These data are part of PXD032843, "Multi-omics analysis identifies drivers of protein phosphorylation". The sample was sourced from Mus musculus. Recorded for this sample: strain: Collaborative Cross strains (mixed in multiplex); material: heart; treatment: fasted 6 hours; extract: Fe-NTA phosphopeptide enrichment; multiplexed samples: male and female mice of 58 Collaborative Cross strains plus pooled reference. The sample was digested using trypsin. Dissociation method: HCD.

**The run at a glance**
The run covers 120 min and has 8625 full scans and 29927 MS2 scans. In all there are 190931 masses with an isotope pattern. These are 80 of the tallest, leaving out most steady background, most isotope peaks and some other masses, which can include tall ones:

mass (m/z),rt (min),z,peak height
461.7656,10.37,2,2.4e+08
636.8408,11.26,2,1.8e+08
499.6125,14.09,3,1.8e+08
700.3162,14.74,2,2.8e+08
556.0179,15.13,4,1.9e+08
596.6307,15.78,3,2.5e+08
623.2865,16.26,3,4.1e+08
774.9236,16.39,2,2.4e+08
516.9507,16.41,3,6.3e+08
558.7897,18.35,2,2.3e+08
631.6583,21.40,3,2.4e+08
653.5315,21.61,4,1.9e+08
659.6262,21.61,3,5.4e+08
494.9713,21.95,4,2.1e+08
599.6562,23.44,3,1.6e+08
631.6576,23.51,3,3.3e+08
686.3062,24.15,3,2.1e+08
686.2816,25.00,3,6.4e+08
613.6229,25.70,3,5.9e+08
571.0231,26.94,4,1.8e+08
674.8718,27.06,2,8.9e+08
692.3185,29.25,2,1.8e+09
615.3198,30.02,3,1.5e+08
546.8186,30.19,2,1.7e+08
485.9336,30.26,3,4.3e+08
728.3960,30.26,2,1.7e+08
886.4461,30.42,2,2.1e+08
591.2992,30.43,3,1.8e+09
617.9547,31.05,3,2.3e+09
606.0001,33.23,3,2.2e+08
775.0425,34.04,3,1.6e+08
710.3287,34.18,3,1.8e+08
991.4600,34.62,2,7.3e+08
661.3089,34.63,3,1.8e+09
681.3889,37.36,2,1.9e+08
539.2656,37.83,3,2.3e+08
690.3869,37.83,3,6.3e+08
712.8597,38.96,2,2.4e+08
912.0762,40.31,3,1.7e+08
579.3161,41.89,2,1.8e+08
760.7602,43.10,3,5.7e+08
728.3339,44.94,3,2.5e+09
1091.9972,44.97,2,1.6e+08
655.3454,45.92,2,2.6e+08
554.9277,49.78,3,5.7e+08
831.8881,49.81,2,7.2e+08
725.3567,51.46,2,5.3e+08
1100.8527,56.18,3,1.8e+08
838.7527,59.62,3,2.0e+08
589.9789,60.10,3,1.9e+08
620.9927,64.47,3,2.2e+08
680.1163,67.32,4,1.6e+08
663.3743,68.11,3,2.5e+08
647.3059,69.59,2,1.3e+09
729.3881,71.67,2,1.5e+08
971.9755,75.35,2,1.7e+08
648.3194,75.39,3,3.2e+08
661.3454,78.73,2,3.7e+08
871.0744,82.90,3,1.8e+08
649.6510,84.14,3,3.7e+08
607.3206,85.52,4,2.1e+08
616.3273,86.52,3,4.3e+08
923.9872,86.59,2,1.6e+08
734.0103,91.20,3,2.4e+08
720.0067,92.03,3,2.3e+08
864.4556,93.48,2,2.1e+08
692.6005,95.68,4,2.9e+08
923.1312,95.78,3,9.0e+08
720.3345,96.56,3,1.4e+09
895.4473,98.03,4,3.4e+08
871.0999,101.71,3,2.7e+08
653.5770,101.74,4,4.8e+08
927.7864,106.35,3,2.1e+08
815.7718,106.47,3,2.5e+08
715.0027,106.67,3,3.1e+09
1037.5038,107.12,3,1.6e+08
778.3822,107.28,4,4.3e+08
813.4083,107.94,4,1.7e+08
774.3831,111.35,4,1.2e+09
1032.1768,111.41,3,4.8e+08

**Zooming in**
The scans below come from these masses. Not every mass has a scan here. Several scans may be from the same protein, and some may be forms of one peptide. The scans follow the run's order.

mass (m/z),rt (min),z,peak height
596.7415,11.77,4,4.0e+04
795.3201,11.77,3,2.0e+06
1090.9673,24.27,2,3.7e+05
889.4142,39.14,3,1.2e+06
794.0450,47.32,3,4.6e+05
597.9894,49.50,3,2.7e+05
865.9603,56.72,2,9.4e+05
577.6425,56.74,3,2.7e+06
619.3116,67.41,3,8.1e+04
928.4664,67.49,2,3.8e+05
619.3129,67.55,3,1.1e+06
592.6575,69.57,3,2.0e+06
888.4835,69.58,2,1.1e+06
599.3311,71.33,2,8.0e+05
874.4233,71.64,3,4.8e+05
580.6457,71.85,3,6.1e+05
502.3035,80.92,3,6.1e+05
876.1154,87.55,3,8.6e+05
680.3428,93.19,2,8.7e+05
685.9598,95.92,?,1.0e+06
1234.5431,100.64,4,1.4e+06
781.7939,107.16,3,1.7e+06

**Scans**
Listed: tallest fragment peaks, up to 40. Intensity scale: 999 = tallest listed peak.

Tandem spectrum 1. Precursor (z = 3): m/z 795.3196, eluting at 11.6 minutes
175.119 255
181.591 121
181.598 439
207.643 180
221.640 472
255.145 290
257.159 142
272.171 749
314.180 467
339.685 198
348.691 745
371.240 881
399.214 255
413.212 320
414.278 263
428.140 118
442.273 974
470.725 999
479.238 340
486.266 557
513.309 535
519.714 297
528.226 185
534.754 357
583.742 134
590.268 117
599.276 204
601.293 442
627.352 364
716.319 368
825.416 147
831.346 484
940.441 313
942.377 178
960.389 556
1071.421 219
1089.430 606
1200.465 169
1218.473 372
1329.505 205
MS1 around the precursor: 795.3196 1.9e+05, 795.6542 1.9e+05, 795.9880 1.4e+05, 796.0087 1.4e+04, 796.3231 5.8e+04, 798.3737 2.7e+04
Matches: {"[TMTpro]-HANS[Phospho]EDQEEEDDDDVPR": "99%"}
Source protein: Actin cross-linking family 7 (Macf1, A0A571BF93)
Fragment annotation:
mz,ion
175.119,y1
272.171,y2
371.240,y3
486.266,y4
601.293,y5
716.319,y6
831.346,y7
960.389,y8
1089.430,y9
1218.473,y10
442.273,b1
221.640,b1++
513.309,b2
257.159,b2++
627.352,b3
314.180,b3++
519.714,b6++
583.742,b7++
255.145,y2-NH3
942.377,y8-H2O
1071.421,y9-H2O
1200.465,y10-H2O
1329.505,y11-NH3
348.691,b4-H3PO4++
825.416,b5-H3PO4
413.212,b5-H3PO4++
940.441,b6-H3PO4
470.725,b6-H3PO4++
534.754,b7-H3PO4++
599.276,b8-H3PO4++
414.278,a1

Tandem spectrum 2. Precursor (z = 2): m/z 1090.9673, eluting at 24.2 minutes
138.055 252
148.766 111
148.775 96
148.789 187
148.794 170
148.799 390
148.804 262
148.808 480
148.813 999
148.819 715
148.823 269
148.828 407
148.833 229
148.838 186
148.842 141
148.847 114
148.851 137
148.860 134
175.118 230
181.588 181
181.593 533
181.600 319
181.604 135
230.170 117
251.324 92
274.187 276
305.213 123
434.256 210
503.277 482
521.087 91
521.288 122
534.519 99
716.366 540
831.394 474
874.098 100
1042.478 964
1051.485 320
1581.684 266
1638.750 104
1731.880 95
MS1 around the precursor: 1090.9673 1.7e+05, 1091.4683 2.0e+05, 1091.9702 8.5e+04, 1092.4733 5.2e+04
Matches: {"[TMTpro]-ESPEGS[Phospho]YTDDANQEVR": "50%", "[TMTpro]-ESPEGSY[Phospho]TDDANQEVR": "15%", "[TMTpro]-ES[Phospho]PEGSYTDDANQEVR": "10%", "[TMTpro]-ESPEGSYT[Phospho]DDANQEVR": "10%"}
Source protein: Formin-binding protein 1-like (Fnbp1l, Q8K012)
Fragment annotation under the best match:
mz,ion
175.118,y1
274.187,y2
716.366,y6
831.394,y7
434.256,b1
521.288,b2
503.277,b2-H2O
305.213,whole tag

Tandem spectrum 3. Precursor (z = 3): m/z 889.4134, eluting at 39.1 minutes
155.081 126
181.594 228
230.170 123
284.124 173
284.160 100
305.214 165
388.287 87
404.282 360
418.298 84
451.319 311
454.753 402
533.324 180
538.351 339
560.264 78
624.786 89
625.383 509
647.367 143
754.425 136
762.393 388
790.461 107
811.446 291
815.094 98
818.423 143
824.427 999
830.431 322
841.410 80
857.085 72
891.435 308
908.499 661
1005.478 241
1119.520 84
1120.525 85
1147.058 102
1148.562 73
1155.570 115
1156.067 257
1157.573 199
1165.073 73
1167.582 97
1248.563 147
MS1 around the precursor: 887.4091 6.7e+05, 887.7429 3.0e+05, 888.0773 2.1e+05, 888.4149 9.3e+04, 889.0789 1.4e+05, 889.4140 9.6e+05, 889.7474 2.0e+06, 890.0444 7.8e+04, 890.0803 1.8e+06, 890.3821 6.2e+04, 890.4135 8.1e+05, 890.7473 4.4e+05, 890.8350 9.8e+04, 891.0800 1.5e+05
Matches: {"[TMTpro]-VENDENNETLS[Phospho]EPGESSK[TMTpro]": "65%", "[TMTpro]-VENDENNET[Phospho]LSEPGESSK[TMTpro]": "30%"}
Source protein: Swi5-dependent recombination DNA repair protein 1 homolog (Sfr1, Q8BP27)
Fragment annotation under the best match:
mz,ion
451.319,y1
538.351,y2
625.383,y3
754.425,y4
811.446,y5
908.499,y6
454.753,y6++
404.282,b1
533.324,b2
647.367,b3
762.393,b4
891.435,b5
1005.478,b6
1119.520,b7
1248.563,b8
155.081,internal PG
284.124,internal EPG
305.214,whole tag
1120.525,b7 isotope

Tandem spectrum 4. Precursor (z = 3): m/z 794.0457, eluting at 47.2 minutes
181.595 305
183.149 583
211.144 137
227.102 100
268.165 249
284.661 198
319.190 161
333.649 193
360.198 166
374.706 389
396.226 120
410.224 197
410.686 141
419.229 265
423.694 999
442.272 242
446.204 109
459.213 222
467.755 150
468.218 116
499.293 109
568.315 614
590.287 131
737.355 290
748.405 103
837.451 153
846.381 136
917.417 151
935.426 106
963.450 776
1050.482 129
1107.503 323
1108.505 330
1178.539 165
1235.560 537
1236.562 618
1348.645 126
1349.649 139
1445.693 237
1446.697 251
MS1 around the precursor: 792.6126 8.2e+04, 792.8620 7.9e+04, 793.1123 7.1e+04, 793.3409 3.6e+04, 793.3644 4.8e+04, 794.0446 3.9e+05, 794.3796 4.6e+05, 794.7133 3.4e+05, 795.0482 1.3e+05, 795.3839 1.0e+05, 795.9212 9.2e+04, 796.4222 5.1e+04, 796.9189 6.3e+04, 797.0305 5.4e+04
Matches: {"[TMTpro]-HGS[Phospho]PTAPIGAGSPEFTEQGR": "99%"}
Source protein: Pleckstrin homology domain-containing family A member 7 (Plekha7, Q3UIL6)
Fragment annotation:
mz,ion
360.198,y3
590.287,y5
737.355,y6
963.450,y8
1050.482,y9
1107.503,y10
1178.539,y11
1235.560,y12
1348.645,y13
1445.693,y14
442.272,b1
499.293,b2
333.649,b3++
935.426,b6
468.218,b6++
568.315,b3-H3PO4
284.661,b3-H3PO4++
846.381,b5-H2O
423.694,b5-H2O++
837.451,b6-H3PO4
917.417,b6-H2O
419.229,b6-H3PO4++
459.213,b6-H2O++
467.755,b7-H3PO4++
183.149,internal PI-CO
211.144,internal PI
227.102,internal PE
268.165,internal PIG
1108.505,y10 isotope
1236.562,y12 isotope
1349.649,y13 isotope
1446.697,y14 isotope

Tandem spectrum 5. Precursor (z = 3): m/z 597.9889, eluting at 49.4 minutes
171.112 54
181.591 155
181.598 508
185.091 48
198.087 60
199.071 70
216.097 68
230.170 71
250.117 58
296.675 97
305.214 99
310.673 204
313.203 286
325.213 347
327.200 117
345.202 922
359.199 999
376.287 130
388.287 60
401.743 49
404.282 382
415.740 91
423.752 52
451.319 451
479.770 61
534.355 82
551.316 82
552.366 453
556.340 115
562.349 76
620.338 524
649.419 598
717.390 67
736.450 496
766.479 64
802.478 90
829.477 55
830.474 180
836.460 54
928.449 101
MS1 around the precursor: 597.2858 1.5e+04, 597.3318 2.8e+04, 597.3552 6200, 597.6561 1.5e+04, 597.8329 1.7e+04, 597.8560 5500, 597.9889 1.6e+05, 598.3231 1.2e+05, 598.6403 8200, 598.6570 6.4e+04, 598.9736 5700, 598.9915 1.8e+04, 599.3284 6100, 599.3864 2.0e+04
Matches: {"[TMTpro]-VM[Oxidation]S[Phospho]PLQSPTK[TMTpro]": "99%"}
Source protein: Pleckstrin homology domain-containing family A member 7 (Plekha7, Q3UIL6)
Fragment annotation:
mz,ion
451.319,y1
552.366,y2
649.419,y3
325.213,y3++
736.450,y4
404.282,b1
551.316,b2
928.449,b5
534.355,y2-H2O
423.752,y5-H2O++
620.338,b3-H3PO4
717.390,b4-H3PO4
830.474,b5-H3PO4
376.287,a1
185.091,internal SP
198.087,internal QS-H2O
216.097,internal QS
305.214,whole tag

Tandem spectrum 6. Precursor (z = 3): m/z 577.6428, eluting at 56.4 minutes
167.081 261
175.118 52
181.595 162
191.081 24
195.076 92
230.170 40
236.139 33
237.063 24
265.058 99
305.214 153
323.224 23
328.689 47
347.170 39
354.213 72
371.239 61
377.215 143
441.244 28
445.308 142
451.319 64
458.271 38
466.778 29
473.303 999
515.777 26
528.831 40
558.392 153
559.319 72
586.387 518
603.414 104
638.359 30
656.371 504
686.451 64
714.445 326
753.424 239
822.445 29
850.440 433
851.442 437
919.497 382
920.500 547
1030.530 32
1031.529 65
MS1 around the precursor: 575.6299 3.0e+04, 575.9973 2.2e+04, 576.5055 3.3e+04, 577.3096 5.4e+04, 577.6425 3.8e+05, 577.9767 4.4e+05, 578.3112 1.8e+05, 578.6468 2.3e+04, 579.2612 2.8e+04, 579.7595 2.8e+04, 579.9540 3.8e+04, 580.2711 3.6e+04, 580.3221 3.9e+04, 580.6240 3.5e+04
Matches: {"[TMTpro]-PALQPS[Phospho]PPTSPVR": "99%"}
Source protein: Pleckstrin homology domain-containing family A member 7 (Plekha7, Q3UIL6)
Fragment annotation:
mz,ion
175.118,y1
371.239,y3
458.271,y4
559.319,y5
656.371,y6
328.689,y6++
753.424,y7
377.215,y7++
473.303,b2
586.387,b3
714.445,b4
354.213,y3-NH3
441.244,y4-NH3
638.359,y6-H2O
822.445,y8-H3PO4
919.497,y9-H3PO4
445.308,a2
558.392,a3
686.451,a4
237.063,internal PS[Phospho]-CO
265.058,internal PS[Phospho]
305.214,whole tag

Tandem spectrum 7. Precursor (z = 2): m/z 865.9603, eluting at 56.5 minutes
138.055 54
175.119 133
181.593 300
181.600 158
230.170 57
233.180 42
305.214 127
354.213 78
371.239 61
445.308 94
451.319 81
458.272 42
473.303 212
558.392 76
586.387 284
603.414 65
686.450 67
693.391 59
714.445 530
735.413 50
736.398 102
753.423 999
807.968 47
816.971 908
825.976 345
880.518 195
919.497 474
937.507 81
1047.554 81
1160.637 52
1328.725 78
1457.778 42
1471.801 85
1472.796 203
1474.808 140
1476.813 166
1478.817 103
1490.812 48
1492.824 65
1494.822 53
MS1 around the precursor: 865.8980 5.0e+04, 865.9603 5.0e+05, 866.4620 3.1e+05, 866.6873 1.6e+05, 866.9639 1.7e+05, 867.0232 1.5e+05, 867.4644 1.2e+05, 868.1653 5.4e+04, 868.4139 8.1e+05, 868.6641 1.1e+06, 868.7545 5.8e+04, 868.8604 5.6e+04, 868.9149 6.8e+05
The same neutral mass as scan 6, at another charge and at about the same time. The peaks in common include scan 6's b2, b3, b4, y1, y3, y4 and y7.
Matches: {"[TMTpro]-PALQPS[Phospho]PPTSPVR": "99%"}
Source protein: Pleckstrin homology domain-containing family A member 7 (Plekha7, Q3UIL6)
Fragment annotation:
mz,ion
175.119,y1
371.239,y3
458.272,y4
753.423,y7
473.303,b2
586.387,b3
714.445,b4
354.213,y3-NH3
735.413,y7-H2O
736.398,y7-NH3
919.497,y9-H3PO4
1047.554,y10-H3PO4
1160.637,y11-H3PO4
880.518,b6-H3PO4
445.308,a2
558.392,a3
686.450,a4
816.971,p-H3PO4++
305.214,whole tag

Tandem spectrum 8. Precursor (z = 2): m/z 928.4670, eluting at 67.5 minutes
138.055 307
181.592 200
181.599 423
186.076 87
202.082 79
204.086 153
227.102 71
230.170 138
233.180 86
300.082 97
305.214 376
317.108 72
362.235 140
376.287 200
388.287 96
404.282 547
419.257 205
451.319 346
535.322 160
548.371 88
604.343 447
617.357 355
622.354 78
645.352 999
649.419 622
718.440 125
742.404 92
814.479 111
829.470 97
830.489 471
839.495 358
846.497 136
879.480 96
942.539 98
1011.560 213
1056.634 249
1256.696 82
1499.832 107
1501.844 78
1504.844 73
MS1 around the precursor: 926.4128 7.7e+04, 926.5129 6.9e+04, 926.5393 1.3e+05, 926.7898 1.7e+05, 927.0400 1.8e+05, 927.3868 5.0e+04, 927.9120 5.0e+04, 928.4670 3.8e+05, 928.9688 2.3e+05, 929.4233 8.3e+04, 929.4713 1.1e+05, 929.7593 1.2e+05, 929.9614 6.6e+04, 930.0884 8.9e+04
Relative to scan 5, this peptide measures about 63.97 Da heavier. Shared peaks include that scan's b1, y1 and y3.
Matches: {"[TMTpro]-VMS[Phospho]PLQS[Phospho]PTK[TMTpro]": "99%"}
Source protein: Pleckstrin homology domain-containing family A member 7 (Plekha7, Q3UIL6)
Fragment annotation:
mz,ion
451.319,y1
649.419,y3
404.282,b1
535.322,b2
718.440,y4-H3PO4
846.497,y5-H3PO4
1056.634,y7-H3PO4
604.343,b3-H3PO4
814.479,b5-H3PO4
942.539,b6-H3PO4
376.287,a1
879.480,p-H3PO4++
305.214,whole tag

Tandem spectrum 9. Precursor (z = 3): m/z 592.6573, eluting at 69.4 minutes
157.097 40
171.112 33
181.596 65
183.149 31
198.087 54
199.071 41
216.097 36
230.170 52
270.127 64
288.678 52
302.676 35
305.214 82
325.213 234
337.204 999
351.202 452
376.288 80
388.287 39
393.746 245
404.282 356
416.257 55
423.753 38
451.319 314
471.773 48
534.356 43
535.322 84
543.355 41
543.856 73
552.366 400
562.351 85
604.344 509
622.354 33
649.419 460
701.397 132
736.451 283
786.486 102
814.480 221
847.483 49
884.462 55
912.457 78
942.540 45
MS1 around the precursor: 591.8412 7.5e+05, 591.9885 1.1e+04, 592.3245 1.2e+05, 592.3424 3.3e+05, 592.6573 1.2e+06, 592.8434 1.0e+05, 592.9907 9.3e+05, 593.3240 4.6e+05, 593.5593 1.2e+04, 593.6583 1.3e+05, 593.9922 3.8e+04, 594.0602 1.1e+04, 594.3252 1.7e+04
Against scan 8, the neutral mass is about 79.97 Da lighter. The peaks in common include that scan's b1, b2, y1 and y3.
Matches: {"[TMTpro]-VMS[Phospho]PLQSPTK[TMTpro]": "99%"}
Source protein: Pleckstrin homology domain-containing family A member 7 (Plekha7, Q3UIL6)
Fragment annotation:
mz,ion
451.319,y1
552.366,y2
649.419,y3
325.213,y3++
736.451,y4
404.282,b1
535.322,b2
912.457,b5
534.356,y2-H2O
847.483,y5-NH3
423.753,y5-H2O++
604.344,b3-H3PO4
701.397,b4-H3PO4
814.480,b5-H3PO4
942.540,b6-H3PO4
376.288,a1
884.462,a5
198.087,internal QS-H2O
216.097,internal QS
305.214,whole tag

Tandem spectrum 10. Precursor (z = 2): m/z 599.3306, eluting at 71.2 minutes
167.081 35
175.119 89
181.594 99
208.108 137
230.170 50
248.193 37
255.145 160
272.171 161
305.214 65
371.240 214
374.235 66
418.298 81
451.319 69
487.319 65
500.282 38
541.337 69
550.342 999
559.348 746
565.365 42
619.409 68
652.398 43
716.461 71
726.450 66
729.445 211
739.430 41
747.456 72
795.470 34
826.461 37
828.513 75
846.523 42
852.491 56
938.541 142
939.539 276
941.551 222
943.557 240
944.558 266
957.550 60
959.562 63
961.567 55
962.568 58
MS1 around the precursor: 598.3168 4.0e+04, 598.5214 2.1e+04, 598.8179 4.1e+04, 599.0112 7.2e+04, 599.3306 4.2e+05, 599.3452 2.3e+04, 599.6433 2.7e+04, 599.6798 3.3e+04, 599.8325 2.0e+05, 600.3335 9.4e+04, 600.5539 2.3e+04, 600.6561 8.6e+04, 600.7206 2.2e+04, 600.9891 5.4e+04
Matches: {"[TMTpro]-S[Phospho]LLEVPR": "99%"}
Source protein: Pleckstrin homology domain-containing family A member 7 (Plekha7, Q3UIL6)
Fragment annotation:
mz,ion
175.119,y1
272.171,y2
371.240,y3
500.282,y4
726.450,y6
255.145,y2-NH3
487.319,b2-H3PO4
729.445,b4-H3PO4
828.513,b5-H3PO4
550.342,p-H3PO4++
305.214,whole tag

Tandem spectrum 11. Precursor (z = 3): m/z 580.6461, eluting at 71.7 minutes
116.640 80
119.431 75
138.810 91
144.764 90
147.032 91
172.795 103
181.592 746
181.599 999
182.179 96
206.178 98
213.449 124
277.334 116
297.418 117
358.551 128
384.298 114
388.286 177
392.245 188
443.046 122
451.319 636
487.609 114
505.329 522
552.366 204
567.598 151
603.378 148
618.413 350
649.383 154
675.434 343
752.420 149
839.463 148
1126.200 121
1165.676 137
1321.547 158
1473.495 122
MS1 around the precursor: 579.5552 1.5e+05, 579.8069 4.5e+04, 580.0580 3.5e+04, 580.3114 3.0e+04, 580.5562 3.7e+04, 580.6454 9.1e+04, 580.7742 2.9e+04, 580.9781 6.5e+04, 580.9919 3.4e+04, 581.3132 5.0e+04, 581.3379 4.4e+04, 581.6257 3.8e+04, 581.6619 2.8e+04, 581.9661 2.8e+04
Matches: {"[TMTpro]-SLLGQSMS[Phospho]TK[TMTpro]": "80%", "[TMTpro]-SLLGQS[Phospho]MSTK[TMTpro]": "15%"}
Source protein: Trafficking protein particle complex subunit 9 (Trappc9, Q3U0M1)
Fragment annotation under the best match:
mz,ion
451.319,y1
552.366,y2
392.245,b1
505.329,b2
618.413,b3
675.434,b4
752.420,y4-H3PO4
839.463,y5-H3PO4

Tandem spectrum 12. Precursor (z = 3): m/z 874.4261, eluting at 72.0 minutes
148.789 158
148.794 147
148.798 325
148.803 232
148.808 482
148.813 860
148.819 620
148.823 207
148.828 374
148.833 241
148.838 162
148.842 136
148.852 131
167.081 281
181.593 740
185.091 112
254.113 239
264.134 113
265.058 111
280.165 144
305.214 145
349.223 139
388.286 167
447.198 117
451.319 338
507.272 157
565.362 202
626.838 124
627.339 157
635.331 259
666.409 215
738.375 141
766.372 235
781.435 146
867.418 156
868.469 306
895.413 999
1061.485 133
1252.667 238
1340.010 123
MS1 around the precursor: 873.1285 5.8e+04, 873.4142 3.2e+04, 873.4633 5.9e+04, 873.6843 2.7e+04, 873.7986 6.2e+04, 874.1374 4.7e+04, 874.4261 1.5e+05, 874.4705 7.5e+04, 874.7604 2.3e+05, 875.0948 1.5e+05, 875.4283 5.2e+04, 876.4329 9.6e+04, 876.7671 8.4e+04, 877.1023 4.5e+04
Matches: {"[TMTpro]-SDQMEPS[Phospho]PLPSSLSDTNK[TMTpro]": "99%"}
Source protein: Nuclear receptor coactivator 2 (Ncoa2, Q61026)
Fragment annotation:
mz,ion
451.319,y1
565.362,y2
666.409,y3
781.435,y4
868.469,y5
1252.667,y9
626.838,y9++
507.272,b2
635.331,b3
766.372,b4
895.413,b5
1061.485,b7-H3PO4
738.375,a4
867.418,a5
305.214,whole tag
627.339,y9++ isotope

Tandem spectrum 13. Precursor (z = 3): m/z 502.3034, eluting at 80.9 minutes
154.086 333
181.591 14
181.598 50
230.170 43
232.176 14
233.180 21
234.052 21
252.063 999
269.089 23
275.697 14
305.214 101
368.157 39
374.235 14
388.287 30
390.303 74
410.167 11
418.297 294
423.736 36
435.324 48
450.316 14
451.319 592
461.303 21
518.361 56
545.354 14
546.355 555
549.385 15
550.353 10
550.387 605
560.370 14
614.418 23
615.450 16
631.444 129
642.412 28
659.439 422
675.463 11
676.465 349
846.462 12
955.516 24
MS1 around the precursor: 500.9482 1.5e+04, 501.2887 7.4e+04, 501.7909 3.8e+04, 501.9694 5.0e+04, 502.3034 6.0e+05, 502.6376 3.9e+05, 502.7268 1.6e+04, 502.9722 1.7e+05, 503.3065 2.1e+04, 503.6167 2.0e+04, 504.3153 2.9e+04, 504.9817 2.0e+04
Matches: {"[TMTpro]-LQLLT[Phospho]TK[TMTpro]": "70%", "[TMTpro]-LQLLTT[Phospho]K[TMTpro]": "25%"}
Source protein: Nuclear receptor coactivator 2 (Ncoa2, Q61026)
Fragment annotation under the best match:
mz,ion
451.319,y1
846.462,y4
423.736,y4++
418.297,b1
546.355,b2
659.439,b3
642.412,b3-NH3
390.303,a1
518.361,a2
631.444,a3
305.214,whole tag

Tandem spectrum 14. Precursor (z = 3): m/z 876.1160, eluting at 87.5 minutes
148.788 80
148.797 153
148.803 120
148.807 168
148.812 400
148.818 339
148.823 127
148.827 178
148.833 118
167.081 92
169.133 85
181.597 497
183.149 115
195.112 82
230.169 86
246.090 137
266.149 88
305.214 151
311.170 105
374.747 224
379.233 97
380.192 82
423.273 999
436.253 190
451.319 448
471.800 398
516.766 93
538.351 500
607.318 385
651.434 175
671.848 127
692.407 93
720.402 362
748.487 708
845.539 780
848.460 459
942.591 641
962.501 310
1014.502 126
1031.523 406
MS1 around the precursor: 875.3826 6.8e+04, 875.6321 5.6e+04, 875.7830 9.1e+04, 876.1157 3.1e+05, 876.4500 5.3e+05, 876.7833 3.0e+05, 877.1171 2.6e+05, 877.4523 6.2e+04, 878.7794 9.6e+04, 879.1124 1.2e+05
Matches: {"[TMTpro]-MGNLQNS[Phospho]PVNMNPPPLSK[TMTpro]": "99%"}
Source protein: Nuclear receptor coactivator 2 (Ncoa2, Q61026)
Fragment annotation:
mz,ion
451.319,y1
538.351,y2
651.434,y3
748.487,y4
374.747,y4++
845.539,y5
423.273,y5++
942.591,y6
471.800,y6++
436.253,b1
607.318,b3
720.402,b4
848.460,b5
962.501,b6
1031.523,b7-H3PO4
692.407,a4
195.112,internal PP
246.090,internal NM
311.170,internal PVN
305.214,whole tag

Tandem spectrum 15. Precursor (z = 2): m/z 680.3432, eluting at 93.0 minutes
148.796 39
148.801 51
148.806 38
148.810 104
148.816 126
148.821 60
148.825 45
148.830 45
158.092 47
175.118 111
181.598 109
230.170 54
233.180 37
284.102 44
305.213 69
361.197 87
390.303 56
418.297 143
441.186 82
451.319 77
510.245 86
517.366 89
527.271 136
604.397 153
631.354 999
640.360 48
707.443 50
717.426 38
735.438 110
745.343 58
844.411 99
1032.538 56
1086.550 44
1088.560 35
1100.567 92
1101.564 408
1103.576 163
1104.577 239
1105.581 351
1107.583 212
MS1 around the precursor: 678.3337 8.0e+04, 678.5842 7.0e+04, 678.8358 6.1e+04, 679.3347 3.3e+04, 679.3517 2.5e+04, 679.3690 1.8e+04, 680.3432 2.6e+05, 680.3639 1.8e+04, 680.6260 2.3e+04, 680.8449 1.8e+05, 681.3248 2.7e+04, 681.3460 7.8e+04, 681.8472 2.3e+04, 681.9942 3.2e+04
Matches: {"[TMTpro]-LVSMPS[Phospho]WR": "99%"}
Source protein: Actin cross-linking family 7 (Macf1, A0A571BF93)
Fragment annotation:
mz,ion
175.118,y1
361.197,y2
418.297,b1
517.366,b2
604.397,b3
735.438,b4
158.092,y1-NH3
527.271,y4-H3PO4
745.343,y6-H3PO4
844.411,y7-H3PO4
717.426,b4-H2O
390.303,a1
707.443,a4
631.354,p-H3PO4++
305.213,whole tag

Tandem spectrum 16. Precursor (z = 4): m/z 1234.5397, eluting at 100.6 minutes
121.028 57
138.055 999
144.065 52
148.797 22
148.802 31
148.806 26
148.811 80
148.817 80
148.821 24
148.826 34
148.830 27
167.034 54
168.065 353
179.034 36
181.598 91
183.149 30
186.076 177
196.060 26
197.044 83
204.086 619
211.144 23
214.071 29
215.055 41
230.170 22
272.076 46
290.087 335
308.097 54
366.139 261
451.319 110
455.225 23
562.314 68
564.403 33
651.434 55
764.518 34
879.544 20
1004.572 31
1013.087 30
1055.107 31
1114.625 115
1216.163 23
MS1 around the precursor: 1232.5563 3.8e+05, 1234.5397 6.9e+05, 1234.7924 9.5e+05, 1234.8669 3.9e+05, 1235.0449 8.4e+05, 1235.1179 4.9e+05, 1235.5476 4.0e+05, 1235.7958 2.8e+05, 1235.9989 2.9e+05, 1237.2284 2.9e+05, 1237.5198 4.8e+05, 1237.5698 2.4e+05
Matches: {"[TMTpro]-EN[Glycan:HexNAc5Hex6NeuGc3]ITAEALDLSLK[TMTpro] isolated at M+1": "90%"}
Source protein: Inter-alpha-trypsin inhibitor heavy chain H3 (Itih3, Q61704)
Fragment annotation:
mz,ion
451.319,y1
564.403,y2
651.434,y3
764.518,y4
879.544,y5
138.055,oxonium HexNAc fragment
144.065,oxonium HexNAc fragment
168.065,oxonium HexNAc-2H2O
186.076,oxonium HexNAc-H2O
204.086,oxonium HexNAc
290.087,oxonium NeuGc-H2O
308.097,oxonium NeuGc
366.139,oxonium HexHexNAc
1013.087,Y0++
1114.625,Y1++
1216.163,Y2++

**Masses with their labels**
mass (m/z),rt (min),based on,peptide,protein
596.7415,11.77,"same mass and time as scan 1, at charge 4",[TMTpro]-HANS[Phospho]EDQEEEDDDDVPR,Macf1
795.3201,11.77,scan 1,[TMTpro]-HANS[Phospho]EDQEEEDDDDVPR,Macf1
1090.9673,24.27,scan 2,[TMTpro]-ESPEGS[Phospho]YTDDANQEVR (site uncertain),Fnbp1l
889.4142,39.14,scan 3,[TMTpro]-VENDENNETLS[Phospho]EPGESSK[TMTpro] (site uncertain),Sfr1
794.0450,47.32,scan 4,[TMTpro]-HGS[Phospho]PTAPIGAGSPEFTEQGR,Plekha7
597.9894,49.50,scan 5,[TMTpro]-VM[Oxidation]S[Phospho]PLQSPTK[TMTpro],Plekha7
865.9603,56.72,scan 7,[TMTpro]-PALQPS[Phospho]PPTSPVR,Plekha7
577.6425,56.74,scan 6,[TMTpro]-PALQPS[Phospho]PPTSPVR,Plekha7
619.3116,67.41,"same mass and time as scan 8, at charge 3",[TMTpro]-VMS[Phospho]PLQS[Phospho]PTK[TMTpro],Plekha7
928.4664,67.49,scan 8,[TMTpro]-VMS[Phospho]PLQS[Phospho]PTK[TMTpro],Plekha7
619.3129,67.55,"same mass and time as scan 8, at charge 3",[TMTpro]-VMS[Phospho]PLQS[Phospho]PTK[TMTpro],Plekha7
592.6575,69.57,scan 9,[TMTpro]-VMS[Phospho]PLQSPTK[TMTpro],Plekha7
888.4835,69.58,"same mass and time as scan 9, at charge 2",[TMTpro]-VMS[Phospho]PLQSPTK[TMTpro],Plekha7
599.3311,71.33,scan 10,[TMTpro]-S[Phospho]LLEVPR,Plekha7
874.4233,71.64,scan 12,[TMTpro]-SDQMEPS[Phospho]PLPSSLSDTNK[TMTpro],Ncoa2
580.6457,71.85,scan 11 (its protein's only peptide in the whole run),[TMTpro]-SLLGQSMS[Phospho]TK[TMTpro] (site uncertain),Trappc9 (rests on one peptide)
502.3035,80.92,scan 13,[TMTpro]-LQLLT[Phospho]TK[TMTpro] (site uncertain),Ncoa2
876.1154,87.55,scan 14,[TMTpro]-MGNLQNS[Phospho]PVNMNPPPLSK[TMTpro],Ncoa2
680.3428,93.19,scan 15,[TMTpro]-LVSMPS[Phospho]WR,Macf1
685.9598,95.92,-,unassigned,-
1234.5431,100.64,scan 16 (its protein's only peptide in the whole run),[TMTpro]-EN[Glycan:HexNAc5Hex6NeuGc3]ITAEALDLSLK[TMTpro] isolated at M+1,Itih3 (rests on one peptide)
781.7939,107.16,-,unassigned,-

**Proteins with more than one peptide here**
- Scans 1 and 15: 2 peptides of Actin cross-linking family 7 (Macf1, A0A571BF93). These scans cover residues 97-121 of its 5323 residues.
- Scans 4, 5, 6, 7, 8, 9 and 10: 4 peptides of Pleckstrin homology domain-containing family A member 7 (Plekha7, Q3UIL6). These scans cover residues 531-550, 553-559, 859-871 and 898-907 of its 1118 residues.
- Scans 12, 13 and 14: 3 peptides of Nuclear receptor coactivator 2 (Ncoa2, Q61026). These scans cover residues 559-576 and 642-666 of its 1462 residues.